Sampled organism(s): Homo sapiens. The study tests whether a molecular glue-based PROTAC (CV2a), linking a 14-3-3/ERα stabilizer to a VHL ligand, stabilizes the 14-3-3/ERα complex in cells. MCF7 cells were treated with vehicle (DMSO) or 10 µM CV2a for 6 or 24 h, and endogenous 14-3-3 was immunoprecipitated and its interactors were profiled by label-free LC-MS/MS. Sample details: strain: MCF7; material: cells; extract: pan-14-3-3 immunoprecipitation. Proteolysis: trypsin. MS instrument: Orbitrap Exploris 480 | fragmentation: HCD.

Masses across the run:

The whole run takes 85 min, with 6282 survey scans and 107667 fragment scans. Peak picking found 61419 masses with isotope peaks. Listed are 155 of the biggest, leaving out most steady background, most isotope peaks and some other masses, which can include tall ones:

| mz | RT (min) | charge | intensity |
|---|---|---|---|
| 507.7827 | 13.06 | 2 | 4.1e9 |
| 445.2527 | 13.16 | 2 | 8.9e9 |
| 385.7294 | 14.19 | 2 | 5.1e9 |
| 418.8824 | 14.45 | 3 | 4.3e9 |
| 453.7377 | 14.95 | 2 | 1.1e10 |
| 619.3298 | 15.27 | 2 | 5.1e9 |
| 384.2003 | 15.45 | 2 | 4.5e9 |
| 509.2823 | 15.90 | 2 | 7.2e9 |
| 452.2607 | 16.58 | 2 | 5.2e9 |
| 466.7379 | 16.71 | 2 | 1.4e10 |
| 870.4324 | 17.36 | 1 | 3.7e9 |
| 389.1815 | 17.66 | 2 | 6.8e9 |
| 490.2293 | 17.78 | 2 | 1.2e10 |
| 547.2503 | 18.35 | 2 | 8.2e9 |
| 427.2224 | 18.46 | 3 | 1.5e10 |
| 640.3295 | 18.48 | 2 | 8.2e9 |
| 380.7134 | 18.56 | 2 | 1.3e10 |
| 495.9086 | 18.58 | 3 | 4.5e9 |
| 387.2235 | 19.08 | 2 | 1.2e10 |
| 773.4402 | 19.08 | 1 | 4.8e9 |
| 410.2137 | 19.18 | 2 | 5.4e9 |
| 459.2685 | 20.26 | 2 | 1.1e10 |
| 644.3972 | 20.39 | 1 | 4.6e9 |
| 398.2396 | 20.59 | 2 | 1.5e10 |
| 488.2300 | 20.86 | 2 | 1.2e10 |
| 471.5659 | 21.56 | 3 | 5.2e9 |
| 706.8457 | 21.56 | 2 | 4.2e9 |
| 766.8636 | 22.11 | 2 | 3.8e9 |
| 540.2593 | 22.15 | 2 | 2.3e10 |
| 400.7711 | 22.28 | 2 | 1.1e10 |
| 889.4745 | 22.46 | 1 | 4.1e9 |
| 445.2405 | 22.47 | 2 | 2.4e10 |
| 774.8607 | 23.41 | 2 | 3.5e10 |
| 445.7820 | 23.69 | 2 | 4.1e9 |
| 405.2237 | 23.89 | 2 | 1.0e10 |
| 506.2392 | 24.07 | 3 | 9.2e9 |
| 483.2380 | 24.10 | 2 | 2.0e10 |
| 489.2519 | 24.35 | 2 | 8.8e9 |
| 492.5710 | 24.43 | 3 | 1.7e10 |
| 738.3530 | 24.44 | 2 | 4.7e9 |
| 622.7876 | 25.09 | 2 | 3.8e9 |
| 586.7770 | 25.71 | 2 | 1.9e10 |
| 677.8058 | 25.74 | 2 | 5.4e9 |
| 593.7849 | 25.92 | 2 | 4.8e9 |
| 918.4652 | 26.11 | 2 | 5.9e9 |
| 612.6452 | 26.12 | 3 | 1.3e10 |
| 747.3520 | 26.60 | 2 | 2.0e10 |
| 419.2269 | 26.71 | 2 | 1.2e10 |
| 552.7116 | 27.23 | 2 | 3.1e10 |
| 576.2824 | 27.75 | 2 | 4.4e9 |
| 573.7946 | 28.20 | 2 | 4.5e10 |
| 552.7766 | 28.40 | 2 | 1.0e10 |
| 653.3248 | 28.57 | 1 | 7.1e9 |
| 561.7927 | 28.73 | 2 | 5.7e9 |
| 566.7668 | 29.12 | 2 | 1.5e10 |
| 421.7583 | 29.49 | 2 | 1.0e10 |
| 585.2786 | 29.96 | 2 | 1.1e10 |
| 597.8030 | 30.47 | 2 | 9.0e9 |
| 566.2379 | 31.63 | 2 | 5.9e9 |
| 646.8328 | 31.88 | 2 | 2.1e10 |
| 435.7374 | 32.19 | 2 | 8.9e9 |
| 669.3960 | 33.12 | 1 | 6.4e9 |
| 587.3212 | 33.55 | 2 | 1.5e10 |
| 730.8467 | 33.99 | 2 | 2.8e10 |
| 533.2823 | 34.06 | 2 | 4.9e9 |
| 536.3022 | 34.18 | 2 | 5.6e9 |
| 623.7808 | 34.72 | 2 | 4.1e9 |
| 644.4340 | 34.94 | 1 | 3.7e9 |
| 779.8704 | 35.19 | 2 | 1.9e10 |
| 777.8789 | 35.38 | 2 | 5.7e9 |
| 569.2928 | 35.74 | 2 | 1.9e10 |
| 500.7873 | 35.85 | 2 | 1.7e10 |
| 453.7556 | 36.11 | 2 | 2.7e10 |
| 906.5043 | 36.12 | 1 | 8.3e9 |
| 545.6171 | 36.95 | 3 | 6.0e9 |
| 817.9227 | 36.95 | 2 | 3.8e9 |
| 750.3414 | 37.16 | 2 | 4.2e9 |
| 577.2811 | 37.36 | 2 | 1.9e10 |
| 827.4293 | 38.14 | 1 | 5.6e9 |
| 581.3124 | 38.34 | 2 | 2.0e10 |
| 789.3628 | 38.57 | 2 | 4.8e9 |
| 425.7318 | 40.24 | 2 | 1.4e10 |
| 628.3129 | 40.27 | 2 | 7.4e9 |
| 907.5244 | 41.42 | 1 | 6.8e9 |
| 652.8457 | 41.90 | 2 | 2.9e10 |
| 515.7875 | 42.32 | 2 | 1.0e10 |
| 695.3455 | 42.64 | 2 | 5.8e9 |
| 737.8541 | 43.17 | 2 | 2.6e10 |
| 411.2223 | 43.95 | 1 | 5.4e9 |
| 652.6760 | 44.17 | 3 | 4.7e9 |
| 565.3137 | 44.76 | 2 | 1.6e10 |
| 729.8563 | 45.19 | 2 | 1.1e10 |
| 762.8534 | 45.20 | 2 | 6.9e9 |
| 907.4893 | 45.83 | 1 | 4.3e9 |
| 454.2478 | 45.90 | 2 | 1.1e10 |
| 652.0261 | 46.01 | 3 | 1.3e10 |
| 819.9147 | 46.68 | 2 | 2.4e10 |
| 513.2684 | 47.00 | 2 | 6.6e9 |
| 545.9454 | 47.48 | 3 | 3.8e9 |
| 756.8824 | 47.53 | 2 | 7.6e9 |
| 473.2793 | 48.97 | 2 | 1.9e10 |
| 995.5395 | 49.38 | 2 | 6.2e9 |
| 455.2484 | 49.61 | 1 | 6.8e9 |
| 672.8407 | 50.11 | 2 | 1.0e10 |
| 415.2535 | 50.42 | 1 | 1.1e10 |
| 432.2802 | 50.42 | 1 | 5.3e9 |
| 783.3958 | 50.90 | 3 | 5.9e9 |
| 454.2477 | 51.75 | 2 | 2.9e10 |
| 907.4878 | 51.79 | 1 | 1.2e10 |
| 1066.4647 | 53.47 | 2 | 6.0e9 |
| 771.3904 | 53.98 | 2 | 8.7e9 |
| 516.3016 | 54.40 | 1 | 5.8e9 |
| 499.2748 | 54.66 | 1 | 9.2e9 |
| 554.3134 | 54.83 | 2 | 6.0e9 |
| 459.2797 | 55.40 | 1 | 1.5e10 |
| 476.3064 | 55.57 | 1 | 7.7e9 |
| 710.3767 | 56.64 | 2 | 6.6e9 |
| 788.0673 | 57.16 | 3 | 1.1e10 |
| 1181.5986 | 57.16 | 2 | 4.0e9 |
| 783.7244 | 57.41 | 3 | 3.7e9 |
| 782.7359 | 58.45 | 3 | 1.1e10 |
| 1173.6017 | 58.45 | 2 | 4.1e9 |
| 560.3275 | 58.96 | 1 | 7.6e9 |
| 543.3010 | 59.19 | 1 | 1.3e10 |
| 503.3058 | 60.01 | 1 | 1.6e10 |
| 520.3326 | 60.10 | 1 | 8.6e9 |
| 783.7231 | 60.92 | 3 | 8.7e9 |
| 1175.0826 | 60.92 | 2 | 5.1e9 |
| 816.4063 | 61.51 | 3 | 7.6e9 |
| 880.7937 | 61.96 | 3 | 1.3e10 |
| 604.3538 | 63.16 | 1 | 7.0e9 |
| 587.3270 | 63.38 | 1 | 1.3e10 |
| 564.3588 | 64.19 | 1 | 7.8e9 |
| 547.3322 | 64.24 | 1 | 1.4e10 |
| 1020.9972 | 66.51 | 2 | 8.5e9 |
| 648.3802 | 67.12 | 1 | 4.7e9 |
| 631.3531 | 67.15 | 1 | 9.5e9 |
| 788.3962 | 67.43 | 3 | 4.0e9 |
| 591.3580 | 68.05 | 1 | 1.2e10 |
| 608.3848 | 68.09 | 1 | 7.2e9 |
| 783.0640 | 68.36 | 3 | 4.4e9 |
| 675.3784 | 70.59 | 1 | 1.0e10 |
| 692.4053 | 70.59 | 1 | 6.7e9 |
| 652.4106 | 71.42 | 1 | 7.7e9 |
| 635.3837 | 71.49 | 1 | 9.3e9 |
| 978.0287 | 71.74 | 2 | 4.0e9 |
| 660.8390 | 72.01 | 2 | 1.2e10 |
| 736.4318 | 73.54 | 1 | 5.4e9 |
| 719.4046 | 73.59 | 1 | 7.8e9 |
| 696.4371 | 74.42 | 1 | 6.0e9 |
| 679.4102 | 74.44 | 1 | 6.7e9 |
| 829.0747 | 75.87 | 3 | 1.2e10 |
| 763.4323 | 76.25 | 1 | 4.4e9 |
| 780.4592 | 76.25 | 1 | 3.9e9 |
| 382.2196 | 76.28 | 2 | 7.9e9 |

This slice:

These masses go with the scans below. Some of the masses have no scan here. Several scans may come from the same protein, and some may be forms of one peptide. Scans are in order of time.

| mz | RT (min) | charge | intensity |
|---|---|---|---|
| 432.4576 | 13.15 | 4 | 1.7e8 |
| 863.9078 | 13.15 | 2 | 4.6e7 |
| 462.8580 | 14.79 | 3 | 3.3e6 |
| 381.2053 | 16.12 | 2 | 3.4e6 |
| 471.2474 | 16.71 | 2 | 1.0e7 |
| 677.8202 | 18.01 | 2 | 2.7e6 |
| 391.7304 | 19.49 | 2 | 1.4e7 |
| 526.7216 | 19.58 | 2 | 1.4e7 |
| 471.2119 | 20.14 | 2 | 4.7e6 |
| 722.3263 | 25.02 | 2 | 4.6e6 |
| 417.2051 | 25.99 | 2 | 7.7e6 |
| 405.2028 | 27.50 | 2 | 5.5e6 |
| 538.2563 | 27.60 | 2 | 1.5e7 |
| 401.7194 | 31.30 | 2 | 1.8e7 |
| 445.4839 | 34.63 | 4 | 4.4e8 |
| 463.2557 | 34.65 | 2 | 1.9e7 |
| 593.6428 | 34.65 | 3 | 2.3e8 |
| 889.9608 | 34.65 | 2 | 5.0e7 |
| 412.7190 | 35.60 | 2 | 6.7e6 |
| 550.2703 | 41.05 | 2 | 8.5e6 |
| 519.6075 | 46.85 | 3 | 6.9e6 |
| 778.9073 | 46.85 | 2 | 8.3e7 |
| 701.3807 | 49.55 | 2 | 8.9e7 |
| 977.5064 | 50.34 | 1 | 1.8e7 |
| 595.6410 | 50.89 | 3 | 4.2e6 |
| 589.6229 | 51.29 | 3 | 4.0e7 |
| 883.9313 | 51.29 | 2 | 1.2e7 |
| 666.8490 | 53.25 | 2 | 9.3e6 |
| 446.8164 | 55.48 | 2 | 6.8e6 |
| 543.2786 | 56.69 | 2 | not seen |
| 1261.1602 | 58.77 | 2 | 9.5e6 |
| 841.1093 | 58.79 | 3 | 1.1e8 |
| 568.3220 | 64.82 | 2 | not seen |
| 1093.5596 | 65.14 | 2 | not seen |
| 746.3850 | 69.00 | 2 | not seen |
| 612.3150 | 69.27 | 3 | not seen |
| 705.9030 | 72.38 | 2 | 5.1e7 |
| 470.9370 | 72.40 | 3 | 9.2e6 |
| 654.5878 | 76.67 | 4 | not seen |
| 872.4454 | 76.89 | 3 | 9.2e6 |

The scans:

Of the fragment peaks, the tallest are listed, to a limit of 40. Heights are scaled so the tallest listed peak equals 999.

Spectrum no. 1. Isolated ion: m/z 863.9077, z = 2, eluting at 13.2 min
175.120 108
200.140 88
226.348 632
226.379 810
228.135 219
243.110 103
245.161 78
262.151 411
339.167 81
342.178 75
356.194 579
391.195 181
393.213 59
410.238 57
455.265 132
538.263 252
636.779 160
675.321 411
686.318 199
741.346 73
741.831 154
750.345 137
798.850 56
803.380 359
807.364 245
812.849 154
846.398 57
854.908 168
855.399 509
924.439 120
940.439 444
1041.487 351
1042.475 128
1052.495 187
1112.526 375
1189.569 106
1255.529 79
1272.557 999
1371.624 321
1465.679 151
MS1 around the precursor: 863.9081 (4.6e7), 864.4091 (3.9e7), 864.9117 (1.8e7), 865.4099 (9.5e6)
Best hit: LNQVC[+57.0215]ATHQHFESR (0.99)
Source protein: Unconventional myosin-Ib (MYO1B, O43795)
Fragment annotation: 175.12 is y1 | 200.14 is a2 | 228.14 is b2 | 243.11 is internal-NQ | 262.15 is y2 | 339.17 is b3-NH3 | 342.18 is internal-NQV | 356.19 is b3 | 391.20 is y3 | 455.27 is b4 | 538.26 is y4 | 636.78 is y10++ | 675.32 is y5 | 741.35 is y12-H2O++ | 741.83 is y12-NH3++ | 750.35 is y12++ | 798.85 is y13-NH3++ | 803.38 is y6 | 807.36 is y13++ | 854.91 is precursor-H2O++ | 855.40 is precursor-NH3++ | 924.44 is b8 | 940.44 is y7 | 1041.49 is y8 | 1052.50 is b9 | 1112.53 is y9 | 1255.53 is y10-NH3 | 1272.56 is y10 | 1371.62 is y11 | 1465.68 is b12

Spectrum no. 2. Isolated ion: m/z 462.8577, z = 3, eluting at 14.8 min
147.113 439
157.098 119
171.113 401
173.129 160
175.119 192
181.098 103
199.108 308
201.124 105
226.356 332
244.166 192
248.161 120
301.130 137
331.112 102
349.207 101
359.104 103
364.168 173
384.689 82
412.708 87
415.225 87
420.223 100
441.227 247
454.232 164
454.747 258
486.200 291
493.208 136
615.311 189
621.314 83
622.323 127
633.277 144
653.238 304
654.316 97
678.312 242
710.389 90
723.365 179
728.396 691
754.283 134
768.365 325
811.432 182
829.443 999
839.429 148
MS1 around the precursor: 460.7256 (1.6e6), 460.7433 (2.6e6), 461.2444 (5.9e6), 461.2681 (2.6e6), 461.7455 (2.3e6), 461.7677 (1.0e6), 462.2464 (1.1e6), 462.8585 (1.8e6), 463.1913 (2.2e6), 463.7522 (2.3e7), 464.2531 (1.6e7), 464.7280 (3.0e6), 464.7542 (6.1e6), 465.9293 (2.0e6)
Best hit: HYGQFTC[+57.0215]EGC[+57.0215]K (0.99)
Source protein: COUP transcription factor 2 (NR2F2, P24468) (or a close relative)
Fragment annotation: 147.11 is y1 | 301.13 is b2 | 364.17 is y3 | 493.21 is y4 | 633.28 is b5 | 653.24 is y5 | 754.28 is y6

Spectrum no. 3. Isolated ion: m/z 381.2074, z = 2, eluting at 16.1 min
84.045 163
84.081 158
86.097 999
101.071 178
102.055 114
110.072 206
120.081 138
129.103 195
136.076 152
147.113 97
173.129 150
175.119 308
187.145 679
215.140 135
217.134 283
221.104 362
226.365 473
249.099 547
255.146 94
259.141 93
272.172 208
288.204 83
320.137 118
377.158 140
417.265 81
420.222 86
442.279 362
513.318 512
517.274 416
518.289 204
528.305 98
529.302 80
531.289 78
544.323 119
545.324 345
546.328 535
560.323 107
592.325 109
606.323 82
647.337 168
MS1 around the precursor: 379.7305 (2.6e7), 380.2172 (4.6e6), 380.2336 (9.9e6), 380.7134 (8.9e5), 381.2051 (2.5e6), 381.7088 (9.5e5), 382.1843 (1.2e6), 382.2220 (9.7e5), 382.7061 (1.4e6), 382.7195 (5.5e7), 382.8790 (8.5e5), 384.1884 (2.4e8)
Best hit: [-17.0265]-QHAGLPR (0.99)
Source protein: Succinate dehydrogenase assembly factor 1, mitochondrial (SDHAF1, A6NFY7)
Fragment annotation: 84.05 is a1 | 86.10 is imm. L/I | 101.07 is imm. Q | 110.07 is imm. H | 175.12 is y1 | 221.10 is a2 | 249.10 is b2 | 255.15 is y2-NH3 | 272.17 is y2 | 320.14 is b3 | 377.16 is b4 | 442.28 is y4 | 513.32 is y5

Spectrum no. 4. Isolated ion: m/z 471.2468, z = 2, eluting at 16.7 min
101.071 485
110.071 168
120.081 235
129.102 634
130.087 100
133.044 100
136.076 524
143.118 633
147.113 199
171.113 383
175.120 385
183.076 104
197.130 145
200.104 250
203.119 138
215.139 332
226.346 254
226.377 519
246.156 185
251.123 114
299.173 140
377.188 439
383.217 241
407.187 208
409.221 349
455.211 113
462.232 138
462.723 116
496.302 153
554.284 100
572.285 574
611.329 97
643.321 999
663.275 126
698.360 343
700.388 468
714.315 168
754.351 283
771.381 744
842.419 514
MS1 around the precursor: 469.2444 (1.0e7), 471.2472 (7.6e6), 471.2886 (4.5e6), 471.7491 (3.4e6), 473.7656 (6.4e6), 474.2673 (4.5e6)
Best hit: VAQAYYAR (0.99)
Source protein: Unconventional myosin-Ib (MYO1B, O43795)
Fragment annotation: 101.07 is imm. Q | 136.08 is imm. Y | 143.12 is a2 | 171.11 is b2 | 175.12 is y1 | 200.10 is internal-AQ | 246.16 is y2 | 299.17 is b3 | 409.22 is y3 | 572.29 is y4 | 643.32 is y5 | 754.35 is y6-NH3 | 771.38 is y6 | 842.42 is y7

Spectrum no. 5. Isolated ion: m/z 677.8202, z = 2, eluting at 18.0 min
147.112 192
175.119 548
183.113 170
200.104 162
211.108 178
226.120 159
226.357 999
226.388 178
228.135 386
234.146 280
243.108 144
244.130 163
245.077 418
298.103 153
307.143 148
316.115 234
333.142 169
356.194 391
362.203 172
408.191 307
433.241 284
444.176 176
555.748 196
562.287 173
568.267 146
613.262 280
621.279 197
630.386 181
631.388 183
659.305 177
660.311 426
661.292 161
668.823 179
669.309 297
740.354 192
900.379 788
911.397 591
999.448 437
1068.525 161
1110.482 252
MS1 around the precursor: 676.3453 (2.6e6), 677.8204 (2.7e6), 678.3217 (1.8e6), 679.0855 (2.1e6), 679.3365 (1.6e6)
Against scan 1, this peptide measures about 372.17 Da lighter. The peaks in common include that scan's b2 and b3. Shifted by that mass: that scan's y7 to 568.27 (y4 here), y8 to 669.31 (y5 here), y9 to 740.35 (y6 here), y10 to 900.38 (y7 here), y11 to 999.45 (y8 here).
Best hit: LNQVC[+57.0215]ATHQHF (0.99)
Source protein: Unconventional myosin-Ib (MYO1B, O43795)
Fragment annotation: 211.11 is b2-NH3 | 228.14 is b2 | 356.19 is b3 | 555.75 is y9-NH3++ | 568.27 is y4 | 621.28 is y10++ | 669.31 is y5 | 740.35 is y6 | 900.38 is y7 | 999.45 is y8 | 1110.48 is y9-NH3

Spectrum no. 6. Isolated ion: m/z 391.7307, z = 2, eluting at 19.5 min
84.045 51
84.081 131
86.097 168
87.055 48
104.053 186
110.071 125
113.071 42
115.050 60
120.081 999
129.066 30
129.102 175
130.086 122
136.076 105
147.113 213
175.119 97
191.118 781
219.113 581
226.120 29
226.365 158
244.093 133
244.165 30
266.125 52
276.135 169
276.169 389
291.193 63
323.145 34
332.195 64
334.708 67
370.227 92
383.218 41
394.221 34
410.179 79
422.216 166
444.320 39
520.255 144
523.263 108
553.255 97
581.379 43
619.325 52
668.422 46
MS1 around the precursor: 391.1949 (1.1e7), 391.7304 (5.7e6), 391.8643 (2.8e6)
Best hit: [+43.0058]-ASHALIK (0.80); alternatively anything else (0.20)
Source protein: Unconventional myosin-Ib (MYO1B, O43795), if the peptide is right
Fragment annotation: 84.08 is imm. K-NH3 | 86.10 is imm. L/I | 87.06 is a1 | 110.07 is imm. H | 115.05 is b1 | 129.10 is y1-H2O | 130.09 is y1-NH3 | 147.11 is y1 | 291.19 is y5++ | 334.71 is y6++ | 383.22 is precursor-NH3++ | 410.18 is b4 | 444.32 is y4 | 523.26 is b5 | 581.38 is y5

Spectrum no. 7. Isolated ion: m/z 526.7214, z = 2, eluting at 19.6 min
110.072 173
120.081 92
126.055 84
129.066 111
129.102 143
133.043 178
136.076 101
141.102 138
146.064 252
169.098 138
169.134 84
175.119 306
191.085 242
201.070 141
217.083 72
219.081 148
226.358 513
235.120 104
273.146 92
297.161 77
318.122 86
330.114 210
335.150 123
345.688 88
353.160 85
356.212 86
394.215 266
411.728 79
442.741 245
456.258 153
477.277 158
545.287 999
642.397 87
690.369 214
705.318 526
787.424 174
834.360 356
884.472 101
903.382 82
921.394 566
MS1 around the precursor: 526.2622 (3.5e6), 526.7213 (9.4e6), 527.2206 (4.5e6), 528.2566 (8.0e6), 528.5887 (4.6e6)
Best hit: MSEC[+57.0215]PIC[+57.0215]R (0.99)
Source protein: E3 ubiquitin-protein ligase MIB1 (MIB1, Q86YT6) (or a close relative)
Fragment annotation: 133.04 is imm. C(cam) | 175.12 is y1 | 191.09 is a2 | 201.07 is b2-H2O | 217.08 is internal-SE | 219.08 is b2 | 273.15 is y4++ | 318.12 is y2-NH3 | 330.11 is b3-H2O | 335.15 is y2 | 353.16 is y5++ | 545.29 is y4 | 705.32 is y5 | 834.36 is y6 | 903.38 is y7-H2O | 921.39 is y7

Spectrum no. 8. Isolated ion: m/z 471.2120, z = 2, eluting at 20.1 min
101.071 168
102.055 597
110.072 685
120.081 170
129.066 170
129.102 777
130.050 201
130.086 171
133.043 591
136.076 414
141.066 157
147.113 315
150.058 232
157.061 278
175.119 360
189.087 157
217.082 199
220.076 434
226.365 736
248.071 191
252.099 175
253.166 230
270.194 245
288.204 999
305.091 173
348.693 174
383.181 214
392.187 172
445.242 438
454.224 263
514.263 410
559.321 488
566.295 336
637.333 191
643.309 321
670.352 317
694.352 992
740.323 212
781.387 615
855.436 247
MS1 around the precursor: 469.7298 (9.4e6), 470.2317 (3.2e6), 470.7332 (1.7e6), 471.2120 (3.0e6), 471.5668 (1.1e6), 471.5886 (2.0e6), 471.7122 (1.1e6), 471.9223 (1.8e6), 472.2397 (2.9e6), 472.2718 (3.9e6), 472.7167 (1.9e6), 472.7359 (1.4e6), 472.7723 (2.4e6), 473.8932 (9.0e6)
Best hit: C[+57.0215]SGAYDLR (0.99)
Source protein: E3 ubiquitin-protein ligase MIB1 (MIB1, Q86YT6)
Fragment annotation: 133.04 is a1 | 136.08 is imm. Y | 175.12 is y1 | 220.08 is a2 | 248.07 is b2 | 270.19 is y2-H2O | 288.20 is y2 | 305.09 is b3 | 566.30 is y4 | 637.33 is y5 | 694.35 is y6 | 781.39 is y7

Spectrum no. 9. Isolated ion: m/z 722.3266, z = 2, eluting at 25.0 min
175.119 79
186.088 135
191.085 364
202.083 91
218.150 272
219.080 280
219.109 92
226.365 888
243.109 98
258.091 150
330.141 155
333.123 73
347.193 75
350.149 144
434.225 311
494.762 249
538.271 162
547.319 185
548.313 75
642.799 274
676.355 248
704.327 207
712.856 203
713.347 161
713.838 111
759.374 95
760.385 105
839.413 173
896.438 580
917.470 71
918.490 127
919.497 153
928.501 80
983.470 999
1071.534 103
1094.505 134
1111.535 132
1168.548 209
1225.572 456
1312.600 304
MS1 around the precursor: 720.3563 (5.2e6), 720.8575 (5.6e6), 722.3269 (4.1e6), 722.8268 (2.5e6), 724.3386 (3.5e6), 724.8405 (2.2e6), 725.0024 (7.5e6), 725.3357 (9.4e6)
Best hit: MSGGQSGYELSEAK (0.99)
Source protein: Protein WWC2 (WWC2, Q6AWC2)
Fragment annotation: 186.09 is internal-GQ | 191.09 is a2 | 202.08 is internal-SGG | 218.15 is y2 | 219.08 is b2 | 243.11 is internal-GGQ | 258.09 is b3-H2O | 330.14 is internal-SGGQ | 333.12 is b4 | 347.19 is y3 | 434.23 is y4 | 676.36 is y6 | 839.41 is y7 | 896.44 is y8 | 983.47 is y9 | 1094.51 is y10-NH3 | 1111.54 is y10 | 1168.55 is y11 | 1225.57 is y12 | 1312.60 is y13

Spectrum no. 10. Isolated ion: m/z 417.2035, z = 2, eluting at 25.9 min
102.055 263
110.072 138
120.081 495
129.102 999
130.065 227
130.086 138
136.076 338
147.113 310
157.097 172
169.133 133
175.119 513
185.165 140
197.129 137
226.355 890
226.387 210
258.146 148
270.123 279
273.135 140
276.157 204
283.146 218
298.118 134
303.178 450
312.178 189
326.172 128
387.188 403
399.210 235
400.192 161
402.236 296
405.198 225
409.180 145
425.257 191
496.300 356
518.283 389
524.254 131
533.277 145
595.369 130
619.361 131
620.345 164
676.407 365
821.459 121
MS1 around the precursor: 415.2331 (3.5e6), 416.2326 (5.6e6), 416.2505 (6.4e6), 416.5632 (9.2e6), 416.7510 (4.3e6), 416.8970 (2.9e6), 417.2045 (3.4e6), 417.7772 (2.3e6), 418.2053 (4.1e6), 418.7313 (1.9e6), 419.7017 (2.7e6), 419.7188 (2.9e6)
Best hit: NWMPASK (0.90)
Source protein: Homer protein homolog 2 (HOMER2, Q9NSB8)
Fragment annotation: 129.10 is y1-H2O | 130.09 is y1-NH3 | 147.11 is y1 | 273.14 is a2 | 402.24 is y4 | 533.28 is y5

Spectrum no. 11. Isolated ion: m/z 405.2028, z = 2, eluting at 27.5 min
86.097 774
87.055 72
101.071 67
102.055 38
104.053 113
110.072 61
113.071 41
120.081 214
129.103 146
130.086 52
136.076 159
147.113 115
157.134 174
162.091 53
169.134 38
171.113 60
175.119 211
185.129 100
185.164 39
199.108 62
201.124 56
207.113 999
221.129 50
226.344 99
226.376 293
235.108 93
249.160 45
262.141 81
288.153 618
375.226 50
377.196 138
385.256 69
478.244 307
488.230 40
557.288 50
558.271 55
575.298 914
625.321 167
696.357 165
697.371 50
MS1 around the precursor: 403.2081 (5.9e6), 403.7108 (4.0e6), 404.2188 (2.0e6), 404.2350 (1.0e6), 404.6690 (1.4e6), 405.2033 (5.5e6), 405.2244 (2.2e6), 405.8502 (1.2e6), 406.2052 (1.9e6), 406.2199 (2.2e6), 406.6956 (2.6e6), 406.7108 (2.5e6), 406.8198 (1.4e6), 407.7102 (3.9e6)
Best hit: SFPTMAR (0.95)
Source protein: Protein virilizer homolog (VIRMA, Q69YN4)
Fragment annotation: 104.05 is imm. M | 120.08 is imm. F | 171.11 is internal-PT-CO | 175.12 is y1 | 199.11 is internal-PT | 207.11 is a2 | 235.11 is b2 | 288.15 is y5++ | 377.20 is y3 | 478.24 is y4 | 557.29 is y5-H2O | 558.27 is y5-NH3 | 575.30 is y5

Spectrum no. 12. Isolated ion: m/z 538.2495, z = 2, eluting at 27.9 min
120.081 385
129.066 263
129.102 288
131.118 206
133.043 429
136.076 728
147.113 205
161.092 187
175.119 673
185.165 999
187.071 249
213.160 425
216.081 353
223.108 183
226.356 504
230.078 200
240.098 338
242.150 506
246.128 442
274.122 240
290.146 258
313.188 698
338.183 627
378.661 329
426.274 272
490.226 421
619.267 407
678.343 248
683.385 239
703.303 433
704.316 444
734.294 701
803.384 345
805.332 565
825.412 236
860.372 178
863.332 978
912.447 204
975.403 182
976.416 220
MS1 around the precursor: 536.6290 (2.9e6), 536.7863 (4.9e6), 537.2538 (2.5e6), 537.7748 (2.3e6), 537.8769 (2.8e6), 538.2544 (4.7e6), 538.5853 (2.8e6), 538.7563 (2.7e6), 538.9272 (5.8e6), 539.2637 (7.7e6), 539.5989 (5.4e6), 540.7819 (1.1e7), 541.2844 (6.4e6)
Best hit: VLC[+57.0215]SYDYR (0.99)
Source protein: DnaJ homolog subfamily C member 13 (DNAJC13, O75165)
Fragment annotation: 133.04 is imm. C(cam) | 136.08 is imm. Y | 175.12 is y1 | 185.17 is a2 | 213.16 is b2 | 338.18 is y2 | 703.30 is y5 | 863.33 is y6 | 976.42 is y7
Probably co-isolated: IQALQQQADEAEDR, charge 3, m/z 538.93; its peaks: 242.15 is b2 | 290.15 is y2 | 313.19 is b3 | 426.27 is b4 | 490.23 is y4 | 619.27 is y5 | 734.29 is y6 | 805.33 is y7

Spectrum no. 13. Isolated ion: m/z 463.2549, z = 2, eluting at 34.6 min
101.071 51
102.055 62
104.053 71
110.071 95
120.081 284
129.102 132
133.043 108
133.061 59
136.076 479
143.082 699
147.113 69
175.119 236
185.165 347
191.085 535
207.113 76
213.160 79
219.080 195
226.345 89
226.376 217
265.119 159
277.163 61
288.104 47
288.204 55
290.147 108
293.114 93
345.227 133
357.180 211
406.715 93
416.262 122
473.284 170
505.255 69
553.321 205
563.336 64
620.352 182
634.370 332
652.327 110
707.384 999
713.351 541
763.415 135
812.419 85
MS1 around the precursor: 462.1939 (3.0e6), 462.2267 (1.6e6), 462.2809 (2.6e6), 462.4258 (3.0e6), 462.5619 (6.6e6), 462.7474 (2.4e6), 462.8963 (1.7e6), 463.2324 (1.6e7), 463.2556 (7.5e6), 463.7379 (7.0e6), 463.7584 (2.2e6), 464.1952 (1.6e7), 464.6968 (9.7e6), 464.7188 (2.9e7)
Best hit: LVC[+57.0215]HQIR (0.99)
Source protein: Unconventional myosin-Ib (MYO1B, O43795)
Fragment annotation: 101.07 is imm. Q | 110.07 is imm. H | 133.04 is imm. C(cam) | 175.12 is y1 | 185.17 is a2 | 213.16 is b2 | 277.16 is y4++ | 288.20 is y2 | 357.18 is y5++ | 406.72 is y6++ | 416.26 is y3 | 553.32 is y4 | 713.35 is y5 | 812.42 is y6

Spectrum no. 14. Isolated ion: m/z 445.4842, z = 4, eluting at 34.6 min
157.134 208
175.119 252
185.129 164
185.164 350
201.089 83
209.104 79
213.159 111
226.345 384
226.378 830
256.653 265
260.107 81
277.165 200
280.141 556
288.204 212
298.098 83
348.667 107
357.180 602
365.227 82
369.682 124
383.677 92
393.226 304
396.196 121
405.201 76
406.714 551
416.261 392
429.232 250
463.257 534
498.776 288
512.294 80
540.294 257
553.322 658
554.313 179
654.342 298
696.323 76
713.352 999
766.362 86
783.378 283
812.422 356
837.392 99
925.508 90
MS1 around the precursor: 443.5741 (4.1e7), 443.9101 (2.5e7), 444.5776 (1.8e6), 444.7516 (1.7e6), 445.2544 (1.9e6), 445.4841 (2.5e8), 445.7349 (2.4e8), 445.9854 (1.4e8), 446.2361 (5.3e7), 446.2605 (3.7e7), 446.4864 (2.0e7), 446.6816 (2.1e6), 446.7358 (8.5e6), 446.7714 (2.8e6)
Compared with scan 13, the neutral mass is about 853.41 Da heavier. The two peak together, so the shorter may have broken off the longer in the ion source. The peaks in common include that scan's y2, y3, y4, y4++, y5, y5++, y6 and y6++.
Best hit: AAHIFNEALVC[+57.0215]HQIR (0.99)
Source protein: Unconventional myosin-Ib (MYO1B, O43795)
Fragment annotation: 157.13 is internal-AL-CO | 175.12 is y1 | 185.13 is internal-AL | 185.16 is internal-LV-CO | 201.09 is internal-EA | 209.10 is internal-AH | 213.16 is internal-LV | 260.11 is internal-VC[+57.0215] | 277.17 is y4++ | 280.14 is b3 | 288.20 is y2 | 298.10 is internal-C[+57.0215]H | 348.67 is y5-NH3++ | 357.18 is y5++ | 383.68 is b7-NH3++ | 393.23 is b4 | 406.71 is y6++ | 416.26 is y3 | 463.26 is y7++ | 498.78 is y8++ | 540.29 is b5 | 553.32 is y4 | 654.34 is b6 | 696.32 is y5-NH3 | 713.35 is y5 | 783.38 is b7 | 812.42 is y6 | 837.39 is b8-NH3 | 925.51 is y7

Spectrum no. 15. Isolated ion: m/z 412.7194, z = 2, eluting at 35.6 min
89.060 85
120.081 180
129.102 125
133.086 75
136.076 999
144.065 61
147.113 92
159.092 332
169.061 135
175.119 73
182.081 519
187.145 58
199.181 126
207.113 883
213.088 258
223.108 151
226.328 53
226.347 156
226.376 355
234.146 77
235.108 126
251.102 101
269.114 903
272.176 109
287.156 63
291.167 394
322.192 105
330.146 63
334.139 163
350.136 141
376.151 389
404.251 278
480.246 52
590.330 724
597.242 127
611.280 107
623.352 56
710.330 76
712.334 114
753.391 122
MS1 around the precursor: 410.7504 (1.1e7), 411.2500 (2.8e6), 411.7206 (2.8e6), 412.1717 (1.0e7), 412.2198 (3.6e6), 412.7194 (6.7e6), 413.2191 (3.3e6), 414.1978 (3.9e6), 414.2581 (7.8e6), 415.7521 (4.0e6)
Best hit: AYWLGSK (0.99)
Source protein: Unconventional myosin-Ib (MYO1B, O43795)
Fragment annotation: 129.10 is y1-H2O | 136.08 is imm. Y | 147.11 is y1 | 159.09 is imm. W | 207.11 is a2 | 234.15 is y2 | 235.11 is b2 | 287.16 is y5-NH3++ | 291.17 is y3 | 404.25 is y4 | 590.33 is y5 | 753.39 is y6

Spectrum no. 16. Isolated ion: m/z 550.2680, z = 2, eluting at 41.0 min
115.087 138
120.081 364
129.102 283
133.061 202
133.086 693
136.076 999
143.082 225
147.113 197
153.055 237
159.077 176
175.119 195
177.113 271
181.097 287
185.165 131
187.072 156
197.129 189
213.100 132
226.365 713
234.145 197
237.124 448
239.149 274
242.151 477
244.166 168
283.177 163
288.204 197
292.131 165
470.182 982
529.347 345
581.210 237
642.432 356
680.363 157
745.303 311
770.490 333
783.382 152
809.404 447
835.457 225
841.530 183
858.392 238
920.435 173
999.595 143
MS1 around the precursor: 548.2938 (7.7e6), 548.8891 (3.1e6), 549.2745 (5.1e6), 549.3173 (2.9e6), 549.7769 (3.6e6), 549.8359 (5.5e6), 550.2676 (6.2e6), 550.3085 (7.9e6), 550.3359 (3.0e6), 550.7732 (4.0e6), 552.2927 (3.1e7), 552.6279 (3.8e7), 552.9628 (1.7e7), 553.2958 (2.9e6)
Best hit: AAVLFQPC[+57.0215]GH (0.90)
Source protein: E3 ubiquitin-protein ligase MIB1 (MIB1, Q86YT6)
Fragment annotation: 115.09 is a2 | 120.08 is imm. F | 143.08 is b2 | 213.10 is y2 | 242.15 is b3 | 470.18 is y4 | 581.21 is y5-NH3 | 745.30 is y6 | 858.39 is y7

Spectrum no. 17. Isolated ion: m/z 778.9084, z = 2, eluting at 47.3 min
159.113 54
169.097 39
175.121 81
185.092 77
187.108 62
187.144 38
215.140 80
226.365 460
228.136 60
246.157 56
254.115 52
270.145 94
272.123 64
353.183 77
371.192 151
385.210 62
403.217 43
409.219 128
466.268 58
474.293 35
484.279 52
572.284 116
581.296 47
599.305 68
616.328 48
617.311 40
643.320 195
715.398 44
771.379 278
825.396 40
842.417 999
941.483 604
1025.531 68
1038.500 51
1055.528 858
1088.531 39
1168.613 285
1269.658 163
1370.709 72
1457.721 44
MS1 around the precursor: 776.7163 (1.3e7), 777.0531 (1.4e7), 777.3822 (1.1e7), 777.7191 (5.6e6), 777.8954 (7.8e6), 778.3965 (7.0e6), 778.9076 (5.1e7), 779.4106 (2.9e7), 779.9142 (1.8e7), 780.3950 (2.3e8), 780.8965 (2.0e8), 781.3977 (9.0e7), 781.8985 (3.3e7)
Relative to scan 4, this peptide measures about 615.32 Da heavier. Shared peaks include scan 4's y1, y2, y3, y4, y5, y6 and y7.
Best hit: VSTTLNVAQAYYAR (0.99)
Source protein: Unconventional myosin-Ib (MYO1B, O43795)
Fragment annotation: 159.11 is a2 | 169.10 is b2-H2O | 175.12 is y1 | 187.11 is b2 | 187.14 is internal-TL-CO | 215.14 is internal-TL | 228.14 is internal-LN | 246.16 is y2 | 270.15 is b3-H2O | 371.19 is b4-H2O | 403.22 is internal-STTL | 409.22 is y3 | 484.28 is b5-H2O | 572.28 is y4 | 599.31 is b6-NH3 | 616.33 is b6 | 643.32 is y5 | 715.40 is b7 | 771.38 is y6 | 825.40 is y7-NH3 | 842.42 is y7 | 941.48 is y8 | 1038.50 is y9-NH3 | 1055.53 is y9 | 1168.61 is y10 | 1269.66 is y11 | 1370.71 is y12

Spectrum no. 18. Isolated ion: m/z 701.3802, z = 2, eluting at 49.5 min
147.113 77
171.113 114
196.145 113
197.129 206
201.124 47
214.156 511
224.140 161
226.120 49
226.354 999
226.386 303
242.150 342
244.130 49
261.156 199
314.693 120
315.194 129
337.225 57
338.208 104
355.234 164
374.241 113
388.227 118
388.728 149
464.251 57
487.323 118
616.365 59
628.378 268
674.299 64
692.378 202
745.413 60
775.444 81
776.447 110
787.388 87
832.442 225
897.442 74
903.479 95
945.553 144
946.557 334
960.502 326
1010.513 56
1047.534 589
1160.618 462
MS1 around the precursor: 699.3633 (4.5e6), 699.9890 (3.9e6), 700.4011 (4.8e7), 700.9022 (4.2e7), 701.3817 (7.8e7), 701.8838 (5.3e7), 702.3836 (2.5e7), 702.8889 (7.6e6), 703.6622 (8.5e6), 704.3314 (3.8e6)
Best hit: QLLSGASEELLNK (0.99)
Source protein: Unconventional myosin-Ib (MYO1B, O43795)
Fragment annotation: 147.11 is y1 | 201.12 is internal-LS | 214.16 is a2 | 224.14 is b2-H2O | 242.15 is b2 | 244.13 is y2-NH3 | 261.16 is y2 | 337.23 is b3-H2O | 338.21 is b3-NH3 | 355.23 is b3 | 374.24 is y3 | 487.32 is y4 | 616.37 is y5 | 692.38 is precursor-H2O++ | 745.41 is y6 | 832.44 is y7 | 903.48 is y8 | 960.50 is y9 | 1010.51 is b10-H2O | 1047.53 is y10 | 1160.62 is y11

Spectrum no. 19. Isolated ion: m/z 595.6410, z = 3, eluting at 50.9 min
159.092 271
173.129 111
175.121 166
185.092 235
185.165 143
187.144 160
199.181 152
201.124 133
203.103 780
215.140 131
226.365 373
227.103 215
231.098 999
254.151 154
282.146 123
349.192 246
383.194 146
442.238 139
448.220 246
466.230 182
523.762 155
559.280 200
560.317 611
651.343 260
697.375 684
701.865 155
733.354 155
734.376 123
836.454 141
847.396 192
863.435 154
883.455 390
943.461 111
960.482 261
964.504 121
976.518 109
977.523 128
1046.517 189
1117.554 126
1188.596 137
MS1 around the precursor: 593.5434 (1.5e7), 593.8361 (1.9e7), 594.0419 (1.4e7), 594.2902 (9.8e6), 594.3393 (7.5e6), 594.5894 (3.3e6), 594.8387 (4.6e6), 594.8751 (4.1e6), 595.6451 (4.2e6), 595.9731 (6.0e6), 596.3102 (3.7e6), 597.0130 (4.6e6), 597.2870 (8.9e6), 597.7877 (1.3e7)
Best hit: EAVT[-18.0106]TIAAYWHGTQVR (0.50); alternatively E[-18.0106]AVTTIAAYWHGTQVR (0.35); alternatively EAVTT[-18.0106]IAAYWHGTQVR (0.05)
Source protein: a variant or close relative of Unconventional myosin-Ib (MYO1B, O43795)
Fragment annotation (best match): 159.09 is imm. W | 175.12 is y1 | 185.09 is internal-T[-18.0106]T | 187.14 is internal-TI-CO | 215.14 is internal-TI | 254.15 is internal-AVT[-18.0106] | 282.15 is b3-H2O | 349.19 is y6++ | 383.19 is b4 | 466.23 is b5-H2O | 523.76 is y8++ | 559.28 is y9++ | 560.32 is y5 | 651.34 is y11++ | 697.38 is y6 | 701.87 is y12++ | 734.38 is y13-H2O++ | 883.46 is y7 | 1046.52 is y8 | 1117.55 is y9 | 1188.60 is y10

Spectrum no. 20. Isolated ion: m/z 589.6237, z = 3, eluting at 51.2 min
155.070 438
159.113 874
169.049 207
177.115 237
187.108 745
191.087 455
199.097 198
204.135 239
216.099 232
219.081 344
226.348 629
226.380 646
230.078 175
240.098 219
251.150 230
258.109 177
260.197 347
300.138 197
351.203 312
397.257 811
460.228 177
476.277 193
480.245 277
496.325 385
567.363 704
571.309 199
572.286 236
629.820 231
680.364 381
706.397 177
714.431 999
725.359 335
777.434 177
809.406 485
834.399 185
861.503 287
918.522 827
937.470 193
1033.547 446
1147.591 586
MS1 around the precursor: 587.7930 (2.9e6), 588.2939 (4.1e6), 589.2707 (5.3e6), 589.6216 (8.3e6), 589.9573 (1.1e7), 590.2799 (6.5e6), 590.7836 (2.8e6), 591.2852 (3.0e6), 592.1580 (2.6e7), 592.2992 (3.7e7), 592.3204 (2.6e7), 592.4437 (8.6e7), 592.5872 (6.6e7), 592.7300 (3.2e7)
Best hit: VSMSSQNDGFFAVHLK (0.99)
Source protein: Unconventional myosin-Ib (MYO1B, O43795)
Fragment annotation: 159.11 is a2 | 187.11 is b2 | 191.09 is internal-SM-CO | 216.10 is internal-SQ | 219.08 is internal-SM | 230.08 is internal-ND | 251.15 is internal-HL | 260.20 is y2 | 300.14 is b3-H2O | 397.26 is y3 | 496.33 is y4 | 567.36 is y5 | 629.82 is y11-NH3++ | 714.43 is y6 | 725.36 is y13++ | 834.40 is y15++ | 861.50 is y7 | 918.52 is y8 | 1033.55 is y9 | 1147.59 is y10

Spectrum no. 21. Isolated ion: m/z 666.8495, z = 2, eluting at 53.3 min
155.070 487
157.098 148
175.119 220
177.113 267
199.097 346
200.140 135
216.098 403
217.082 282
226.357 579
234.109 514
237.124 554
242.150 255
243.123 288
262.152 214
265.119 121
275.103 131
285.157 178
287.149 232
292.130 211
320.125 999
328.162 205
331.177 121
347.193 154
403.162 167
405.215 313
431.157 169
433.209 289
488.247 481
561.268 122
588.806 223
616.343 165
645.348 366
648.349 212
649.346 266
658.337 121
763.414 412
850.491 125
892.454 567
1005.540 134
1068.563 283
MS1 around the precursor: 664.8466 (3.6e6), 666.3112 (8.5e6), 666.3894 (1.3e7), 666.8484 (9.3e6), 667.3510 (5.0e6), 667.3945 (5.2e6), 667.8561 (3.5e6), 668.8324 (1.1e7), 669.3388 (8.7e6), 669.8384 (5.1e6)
Best hit: [+43.0058]-LGNIEFKPESR (0.85); alternatively anything else (0.15)
Source protein: Unconventional myosin-Ib (MYO1B, O43795)
Fragment annotation: 157.10 is b1 | 175.12 is y1 | 262.15 is y2 | 285.16 is internal-GNI | 328.16 is b3 | 405.22 is internal-EFK | 488.25 is y4 | 588.81 is y10++ | 616.34 is y5 | 658.34 is precursor-NH3++ | 763.41 is y6 | 892.45 is y7 | 1005.54 is y8

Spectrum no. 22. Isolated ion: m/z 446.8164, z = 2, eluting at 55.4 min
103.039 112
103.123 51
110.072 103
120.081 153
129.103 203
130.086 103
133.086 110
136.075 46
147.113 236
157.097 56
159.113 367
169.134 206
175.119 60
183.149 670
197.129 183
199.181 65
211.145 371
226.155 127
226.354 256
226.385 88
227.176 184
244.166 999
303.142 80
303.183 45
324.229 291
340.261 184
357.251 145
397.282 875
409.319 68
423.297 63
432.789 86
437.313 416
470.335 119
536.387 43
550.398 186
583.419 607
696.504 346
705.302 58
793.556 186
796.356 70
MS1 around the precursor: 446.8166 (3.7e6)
Best hit: VPILIIPK (0.99)
Source protein: Transcription factor HIVEP2 (HIVEP2, P31629)
Fragment annotation: 129.10 is y1-H2O | 130.09 is y1-NH3 | 147.11 is y1 | 169.13 is a2 | 183.15 is internal-PI-CO | 197.13 is b2 | 199.18 is internal-IL-CO | 211.15 is internal-PI | 226.16 is y2-H2O | 227.18 is internal-IL | 244.17 is y2 | 324.23 is internal-PIL | 340.26 is internal-ILI | 357.25 is y3 | 397.28 is y7++ | 423.30 is b4 | 437.31 is internal-PILI | 470.34 is y4 | 536.39 is b5 | 550.40 is internal-PILII | 583.42 is y5 | 696.50 is y6 | 793.56 is y7

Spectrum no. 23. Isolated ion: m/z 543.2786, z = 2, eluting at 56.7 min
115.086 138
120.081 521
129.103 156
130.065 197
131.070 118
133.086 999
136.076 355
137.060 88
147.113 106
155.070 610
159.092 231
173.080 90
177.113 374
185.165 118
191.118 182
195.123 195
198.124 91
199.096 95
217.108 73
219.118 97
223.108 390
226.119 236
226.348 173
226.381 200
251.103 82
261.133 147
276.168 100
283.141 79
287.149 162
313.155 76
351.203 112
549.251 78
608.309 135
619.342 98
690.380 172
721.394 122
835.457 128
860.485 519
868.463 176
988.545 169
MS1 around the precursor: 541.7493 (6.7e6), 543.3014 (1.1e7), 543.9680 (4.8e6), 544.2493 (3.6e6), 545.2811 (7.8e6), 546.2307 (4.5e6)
Best hit: SYEEIIFGK (0.90)
Source protein: Transcription factor HIVEP2 (HIVEP2, P31629)
Fragment annotation: 120.08 is imm. F | 129.10 is y1-H2O | 136.08 is imm. Y | 147.11 is y1 | 223.11 is a2 | 251.10 is b2 | 351.20 is y3 | 835.46 is y7

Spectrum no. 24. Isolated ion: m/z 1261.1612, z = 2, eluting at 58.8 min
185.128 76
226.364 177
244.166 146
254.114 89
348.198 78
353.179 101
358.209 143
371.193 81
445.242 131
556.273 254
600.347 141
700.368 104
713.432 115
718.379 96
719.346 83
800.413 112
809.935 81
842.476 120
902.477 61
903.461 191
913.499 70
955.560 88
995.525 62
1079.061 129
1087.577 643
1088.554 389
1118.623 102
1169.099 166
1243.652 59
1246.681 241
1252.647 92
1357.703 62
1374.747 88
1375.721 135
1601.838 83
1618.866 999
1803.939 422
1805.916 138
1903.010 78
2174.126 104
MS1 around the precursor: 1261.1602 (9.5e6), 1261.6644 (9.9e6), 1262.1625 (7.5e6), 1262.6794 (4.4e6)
Best hit: ALYPSSVGQPFQGAYLEINKNPK (0.99)
Source protein: Unconventional myosin-Ib (MYO1B, O43795)
Fragment annotation: 185.13 is b2 | 244.17 is y2 | 358.21 is y3 | 371.19 is internal-PSSV | 445.24 is b4 | 556.27 is internal-PSSVGQ | 600.35 is y5 | 700.37 is b7-H2O | 713.43 is y6 | 718.38 is b7 | 809.94 is y14++ | 842.48 is y7 | 902.48 is y16++ | 903.46 is b9 | 955.56 is y8 | 995.53 is y18++ | 1079.06 is y20-NH3++ | 1087.58 is y20++ | 1118.62 is y9 | 1169.10 is y21++ | 1246.68 is y11 | 1252.65 is precursor-NH3++ | 1357.70 is y12-NH3 | 1374.75 is y12 | 1601.84 is y14-NH3 | 1618.87 is y14 | 1803.94 is y16 | 1903.01 is y17 | 2174.13 is y20

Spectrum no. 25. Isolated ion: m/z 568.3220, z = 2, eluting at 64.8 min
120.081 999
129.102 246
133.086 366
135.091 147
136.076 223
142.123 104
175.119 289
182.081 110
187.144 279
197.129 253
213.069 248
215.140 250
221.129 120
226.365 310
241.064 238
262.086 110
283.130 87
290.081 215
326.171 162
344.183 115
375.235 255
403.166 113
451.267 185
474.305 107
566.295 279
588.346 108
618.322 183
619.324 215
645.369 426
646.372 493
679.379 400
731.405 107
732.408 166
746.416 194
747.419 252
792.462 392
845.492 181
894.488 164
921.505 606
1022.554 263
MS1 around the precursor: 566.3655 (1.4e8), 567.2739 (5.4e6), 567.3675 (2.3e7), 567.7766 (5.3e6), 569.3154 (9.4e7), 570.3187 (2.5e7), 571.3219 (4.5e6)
Best hit: LTELLDLYR (0.99)
Source protein: Protein virilizer homolog (VIRMA, Q69YN4)
Fragment annotation: 136.08 is imm. Y | 175.12 is y1 | 187.14 is a2 | 197.13 is b2-H2O | 215.14 is b2 | 326.17 is b3-H2O | 344.18 is b3 | 451.27 is y3 | 566.30 is y4 | 679.38 is y5 | 792.46 is y6 | 921.51 is y7 | 1022.55 is y8

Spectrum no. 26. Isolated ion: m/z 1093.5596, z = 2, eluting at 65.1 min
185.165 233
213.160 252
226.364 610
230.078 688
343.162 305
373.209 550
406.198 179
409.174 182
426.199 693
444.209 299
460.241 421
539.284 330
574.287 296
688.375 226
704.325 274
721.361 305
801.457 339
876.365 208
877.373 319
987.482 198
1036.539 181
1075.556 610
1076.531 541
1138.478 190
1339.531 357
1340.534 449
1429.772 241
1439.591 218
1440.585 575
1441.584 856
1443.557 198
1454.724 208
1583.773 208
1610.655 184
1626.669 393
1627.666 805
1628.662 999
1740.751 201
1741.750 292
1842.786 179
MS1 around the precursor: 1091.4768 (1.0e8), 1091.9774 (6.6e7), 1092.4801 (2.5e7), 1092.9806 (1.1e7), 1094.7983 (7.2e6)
Best hit: VLYQVEGFVDKNN[+0.9840]DLLYR (0.35); alternatively VLYQVEGFVDKN[+0.9840]NDLLYR (0.20); alternatively anything else (0.45)
Source protein: Unconventional myosin-Ib (MYO1B, O43795), if the peptide is right
Fragment annotation (best match): 185.17 is a2 | 213.16 is b2 | 987.48 is y16++ | 1036.54 is y8 | 1454.72 is y12 | 1583.77 is y13

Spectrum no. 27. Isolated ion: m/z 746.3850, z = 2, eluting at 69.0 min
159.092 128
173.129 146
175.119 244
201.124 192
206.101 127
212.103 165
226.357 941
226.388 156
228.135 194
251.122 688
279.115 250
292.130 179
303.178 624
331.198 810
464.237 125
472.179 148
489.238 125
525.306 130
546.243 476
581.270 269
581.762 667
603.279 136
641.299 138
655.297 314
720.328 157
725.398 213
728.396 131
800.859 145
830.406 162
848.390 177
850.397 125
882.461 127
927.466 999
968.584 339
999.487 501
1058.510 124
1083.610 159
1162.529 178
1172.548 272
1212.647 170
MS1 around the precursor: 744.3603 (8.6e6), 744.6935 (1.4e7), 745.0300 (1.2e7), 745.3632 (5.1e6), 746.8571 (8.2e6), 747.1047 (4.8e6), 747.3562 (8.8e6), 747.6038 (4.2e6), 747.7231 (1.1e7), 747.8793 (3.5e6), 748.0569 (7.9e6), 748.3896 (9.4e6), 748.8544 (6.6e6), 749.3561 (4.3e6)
Best hit: MFEDPVSQLIPSK with an M+1 precursor (0.70); alternatively anything else (0.30)
Source protein: Transcription factor HIVEP2 (HIVEP2, P31629), if the peptide is right
Fragment annotation: 251.12 is a2 | 279.12 is b2 | 331.20 is y3 | 525.31 is internal-PVSQL | 968.58 is y9 | 1083.61 is y10 | 1212.65 is y11

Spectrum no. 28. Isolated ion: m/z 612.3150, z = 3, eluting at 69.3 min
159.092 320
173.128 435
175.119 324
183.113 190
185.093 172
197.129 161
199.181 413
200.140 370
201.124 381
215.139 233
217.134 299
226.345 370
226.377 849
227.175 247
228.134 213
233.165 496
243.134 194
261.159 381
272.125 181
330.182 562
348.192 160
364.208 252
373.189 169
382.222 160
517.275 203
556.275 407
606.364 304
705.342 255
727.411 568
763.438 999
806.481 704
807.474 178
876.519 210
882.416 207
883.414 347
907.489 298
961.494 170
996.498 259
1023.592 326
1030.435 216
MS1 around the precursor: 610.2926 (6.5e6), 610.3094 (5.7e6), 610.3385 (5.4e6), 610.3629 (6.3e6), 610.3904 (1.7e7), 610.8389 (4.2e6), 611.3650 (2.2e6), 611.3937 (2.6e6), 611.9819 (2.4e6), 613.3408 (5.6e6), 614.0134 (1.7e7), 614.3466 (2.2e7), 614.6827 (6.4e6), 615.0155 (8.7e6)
Best hit: PSSVGQPFQGAYLEINK (0.50); alternatively anything else (0.50)
Source protein: Unconventional myosin-Ib (MYO1B, O43795), if the peptide is right
Fragment annotation: 185.09 is b2 | 261.16 is y2 | 272.13 is b3 | 556.28 is b6 | 907.49 is y8

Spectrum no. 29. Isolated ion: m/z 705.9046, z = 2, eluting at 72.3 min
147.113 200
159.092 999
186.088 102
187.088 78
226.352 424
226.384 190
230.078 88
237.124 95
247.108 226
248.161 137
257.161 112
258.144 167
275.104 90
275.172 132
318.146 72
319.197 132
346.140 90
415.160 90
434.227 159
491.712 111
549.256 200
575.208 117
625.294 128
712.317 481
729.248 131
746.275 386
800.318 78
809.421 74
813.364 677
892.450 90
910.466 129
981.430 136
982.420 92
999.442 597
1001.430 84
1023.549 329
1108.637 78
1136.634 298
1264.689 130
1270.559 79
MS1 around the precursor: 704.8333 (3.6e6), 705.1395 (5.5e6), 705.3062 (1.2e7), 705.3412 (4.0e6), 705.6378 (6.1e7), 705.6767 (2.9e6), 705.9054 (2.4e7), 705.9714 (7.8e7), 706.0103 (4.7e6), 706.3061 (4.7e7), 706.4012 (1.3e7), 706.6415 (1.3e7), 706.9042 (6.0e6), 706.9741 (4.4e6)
Best hit: [-17.0265]-QRLEDLATLIQK (0.99)
Source protein: Unconventional myosin-Ib (MYO1B, O43795)
Fragment annotation: 147.11 is y1 | 257.16 is y2-H2O | 258.14 is y2-NH3 | 275.17 is y2 | 625.29 is b5 | 809.42 is b7 | 892.45 is b8-H2O | 910.47 is b8 | 1023.55 is b9 | 1108.64 is a10 | 1136.63 is b10 | 1264.69 is b11

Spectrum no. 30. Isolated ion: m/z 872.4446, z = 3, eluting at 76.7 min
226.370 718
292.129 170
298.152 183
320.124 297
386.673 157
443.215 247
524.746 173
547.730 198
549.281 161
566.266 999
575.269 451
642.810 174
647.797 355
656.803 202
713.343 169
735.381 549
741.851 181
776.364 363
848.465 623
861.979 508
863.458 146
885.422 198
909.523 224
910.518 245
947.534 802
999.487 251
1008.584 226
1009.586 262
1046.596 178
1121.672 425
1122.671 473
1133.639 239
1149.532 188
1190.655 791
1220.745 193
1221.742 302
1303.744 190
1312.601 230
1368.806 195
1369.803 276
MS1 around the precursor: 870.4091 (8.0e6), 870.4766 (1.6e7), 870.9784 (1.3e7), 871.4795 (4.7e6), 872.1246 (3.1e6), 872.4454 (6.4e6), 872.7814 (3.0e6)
Best hit: RFDHSEIYTYIGSVVISVNPYR (0.99)
Source protein: Unconventional myosin-Ib (MYO1B, O43795)
Fragment annotation: 386.67 is b6++ | 443.22 is b7++ | 524.75 is b8++ | 549.28 is y4 | 566.27 is b9-H2O++ | 575.27 is b9++ | 647.80 is b10-H2O++ | 656.80 is b10++ | 713.34 is b11++ | 735.38 is y6 | 741.85 is b12++ | 776.36 is b13-H2O++ | 848.47 is y7 | 885.42 is b7 | 947.53 is y8 | 1046.60 is y9 | 1133.64 is y10 | 1149.53 is b9 | 1190.66 is y11 | 1303.74 is y12 | 1312.60 is b10

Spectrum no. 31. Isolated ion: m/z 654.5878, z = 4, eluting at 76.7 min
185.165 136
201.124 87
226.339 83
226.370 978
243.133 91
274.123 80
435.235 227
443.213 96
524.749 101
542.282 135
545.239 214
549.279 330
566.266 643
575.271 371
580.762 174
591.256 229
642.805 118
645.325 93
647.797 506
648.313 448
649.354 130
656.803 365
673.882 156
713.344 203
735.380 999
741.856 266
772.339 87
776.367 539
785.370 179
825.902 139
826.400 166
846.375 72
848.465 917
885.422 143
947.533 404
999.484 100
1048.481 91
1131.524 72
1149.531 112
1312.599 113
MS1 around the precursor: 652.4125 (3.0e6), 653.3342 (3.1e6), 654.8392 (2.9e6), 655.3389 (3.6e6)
Same neutral mass as scan 30, at another charge and at about the same time. Shared peaks include that scan's b10, b10++, b11++, b12++, y4, y6, y7 and y8.
Best hit: RFDHSEIYTYIGSVVISVNPYR (0.99)
Source protein: Unconventional myosin-Ib (MYO1B, O43795)
Fragment annotation: 201.12 is internal-IS | 243.13 is internal-EI | 435.24 is y3 | 443.21 is b7++ | 524.75 is b8++ | 549.28 is y4 | 566.27 is b9-H2O++ | 575.27 is b9++ | 647.80 is b10-H2O++ | 656.80 is b10++ | 713.34 is b11++ | 735.38 is y6 | 741.86 is b12++ | 772.34 is b6 | 776.37 is b13-H2O++ | 785.37 is b13++ | 825.90 is b14-H2O++ | 826.40 is b14-NH3++ | 848.47 is y7 | 885.42 is b7 | 947.53 is y8 | 1048.48 is b8 | 1131.52 is b9-H2O | 1149.53 is b9 | 1312.60 is b10

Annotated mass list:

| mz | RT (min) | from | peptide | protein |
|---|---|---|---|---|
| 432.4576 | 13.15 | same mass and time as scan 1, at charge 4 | LNQVC[+57.0215]ATHQHFESR | MYO1B |
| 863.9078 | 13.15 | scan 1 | LNQVC[+57.0215]ATHQHFESR | MYO1B |
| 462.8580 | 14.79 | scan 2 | HYGQFTC[+57.0215]EGC[+57.0215]K | NR2F2 (or a close relative) |
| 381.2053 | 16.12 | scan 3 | [-17.0265]-QHAGLPR | SDHAF1 |
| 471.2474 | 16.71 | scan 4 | VAQAYYAR | MYO1B |
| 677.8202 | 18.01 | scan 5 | LNQVC[+57.0215]ATHQHF | MYO1B |
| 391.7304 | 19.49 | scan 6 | [+43.0058]-ASHALIK (uncertain) | MYO1B, if the peptide is right |
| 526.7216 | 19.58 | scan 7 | MSEC[+57.0215]PIC[+57.0215]R | MIB1 (or a close relative) |
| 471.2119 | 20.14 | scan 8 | C[+57.0215]SGAYDLR | MIB1 |
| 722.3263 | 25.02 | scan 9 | MSGGQSGYELSEAK | WWC2 |
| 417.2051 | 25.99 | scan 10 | NWMPASK | HOMER2 |
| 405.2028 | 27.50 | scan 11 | SFPTMAR | VIRMA |
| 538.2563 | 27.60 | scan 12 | VLC[+57.0215]SYDYR | DNAJC13 |
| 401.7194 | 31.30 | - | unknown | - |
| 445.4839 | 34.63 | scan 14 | AAHIFNEALVC[+57.0215]HQIR | MYO1B |
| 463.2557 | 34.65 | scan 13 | LVC[+57.0215]HQIR | MYO1B |
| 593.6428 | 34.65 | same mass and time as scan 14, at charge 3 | AAHIFNEALVC[+57.0215]HQIR | MYO1B |
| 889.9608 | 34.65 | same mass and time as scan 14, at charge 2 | AAHIFNEALVC[+57.0215]HQIR | MYO1B |
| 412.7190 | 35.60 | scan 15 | AYWLGSK | MYO1B |
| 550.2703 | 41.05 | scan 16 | AAVLFQPC[+57.0215]GH | MIB1 |
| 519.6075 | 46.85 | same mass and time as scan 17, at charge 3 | VSTTLNVAQAYYAR | MYO1B |
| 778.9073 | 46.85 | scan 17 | VSTTLNVAQAYYAR | MYO1B |
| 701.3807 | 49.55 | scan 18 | QLLSGASEELLNK | MYO1B |
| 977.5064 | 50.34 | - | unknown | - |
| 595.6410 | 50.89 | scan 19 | EAVT[-18.0106]TIAAYWHGTQVR (site uncertain) | a variant or close relative of MYO1B |
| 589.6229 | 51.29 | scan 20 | VSMSSQNDGFFAVHLK | MYO1B |
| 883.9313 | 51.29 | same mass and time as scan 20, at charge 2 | VSMSSQNDGFFAVHLK | MYO1B |
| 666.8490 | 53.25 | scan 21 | [+43.0058]-LGNIEFKPESR | MYO1B |
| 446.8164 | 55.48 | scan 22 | VPILIIPK | HIVEP2 |
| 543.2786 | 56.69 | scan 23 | SYEEIIFGK | HIVEP2 |
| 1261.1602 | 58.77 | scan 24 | ALYPSSVGQPFQGAYLEINKNPK | MYO1B |
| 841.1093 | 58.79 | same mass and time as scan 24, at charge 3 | ALYPSSVGQPFQGAYLEINKNPK | MYO1B |
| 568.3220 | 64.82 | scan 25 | LTELLDLYR | VIRMA |
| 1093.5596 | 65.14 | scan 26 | VLYQVEGFVDKNN[+0.9840]DLLYR (only a guess) | MYO1B, if the peptide is right |
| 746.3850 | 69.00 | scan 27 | MFEDPVSQLIPSK with an M+1 precursor (uncertain) | HIVEP2, if the peptide is right |
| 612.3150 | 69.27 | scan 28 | PSSVGQPFQGAYLEINK (uncertain) | MYO1B, if the peptide is right |
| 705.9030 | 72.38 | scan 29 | [-17.0265]-QRLEDLATLIQK | MYO1B |
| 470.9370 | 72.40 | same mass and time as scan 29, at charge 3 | [-17.0265]-QRLEDLATLIQK | MYO1B |
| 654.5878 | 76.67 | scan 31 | RFDHSEIYTYIGSVVISVNPYR | MYO1B |
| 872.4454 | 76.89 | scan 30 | RFDHSEIYTYIGSVVISVNPYR | MYO1B |

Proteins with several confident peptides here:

- Scans 1, 4, 5, 13, 14, 15, 17, 18, 19, 20, 21, 24, 29, 30 and 31: 14 peptides of Unconventional myosin-Ib (MYO1B, O43795) or of its close relatives. Scans 6, 26 and 28 may belong here too.
- Scans 7, 8 and 16: 3 peptides of E3 ubiquitin-protein ligase MIB1 (MIB1, Q86YT6). These scans cover residues 62-69, 874-883 and 989-996 of its 1006 residues. 1 of the peptides could also come from a close relative.
- Scans 11 and 25: 2 peptides of Protein virilizer homolog (VIRMA, Q69YN4). These scans cover residues 385-393 and 652-658 of its 1812 residues.
- Scans 22 and 23: 2 peptides of Transcription factor HIVEP2 (HIVEP2, P31629). These scans cover residues 325-332 and 420-428 of its 2446 residues. Scan 27 may belong here too.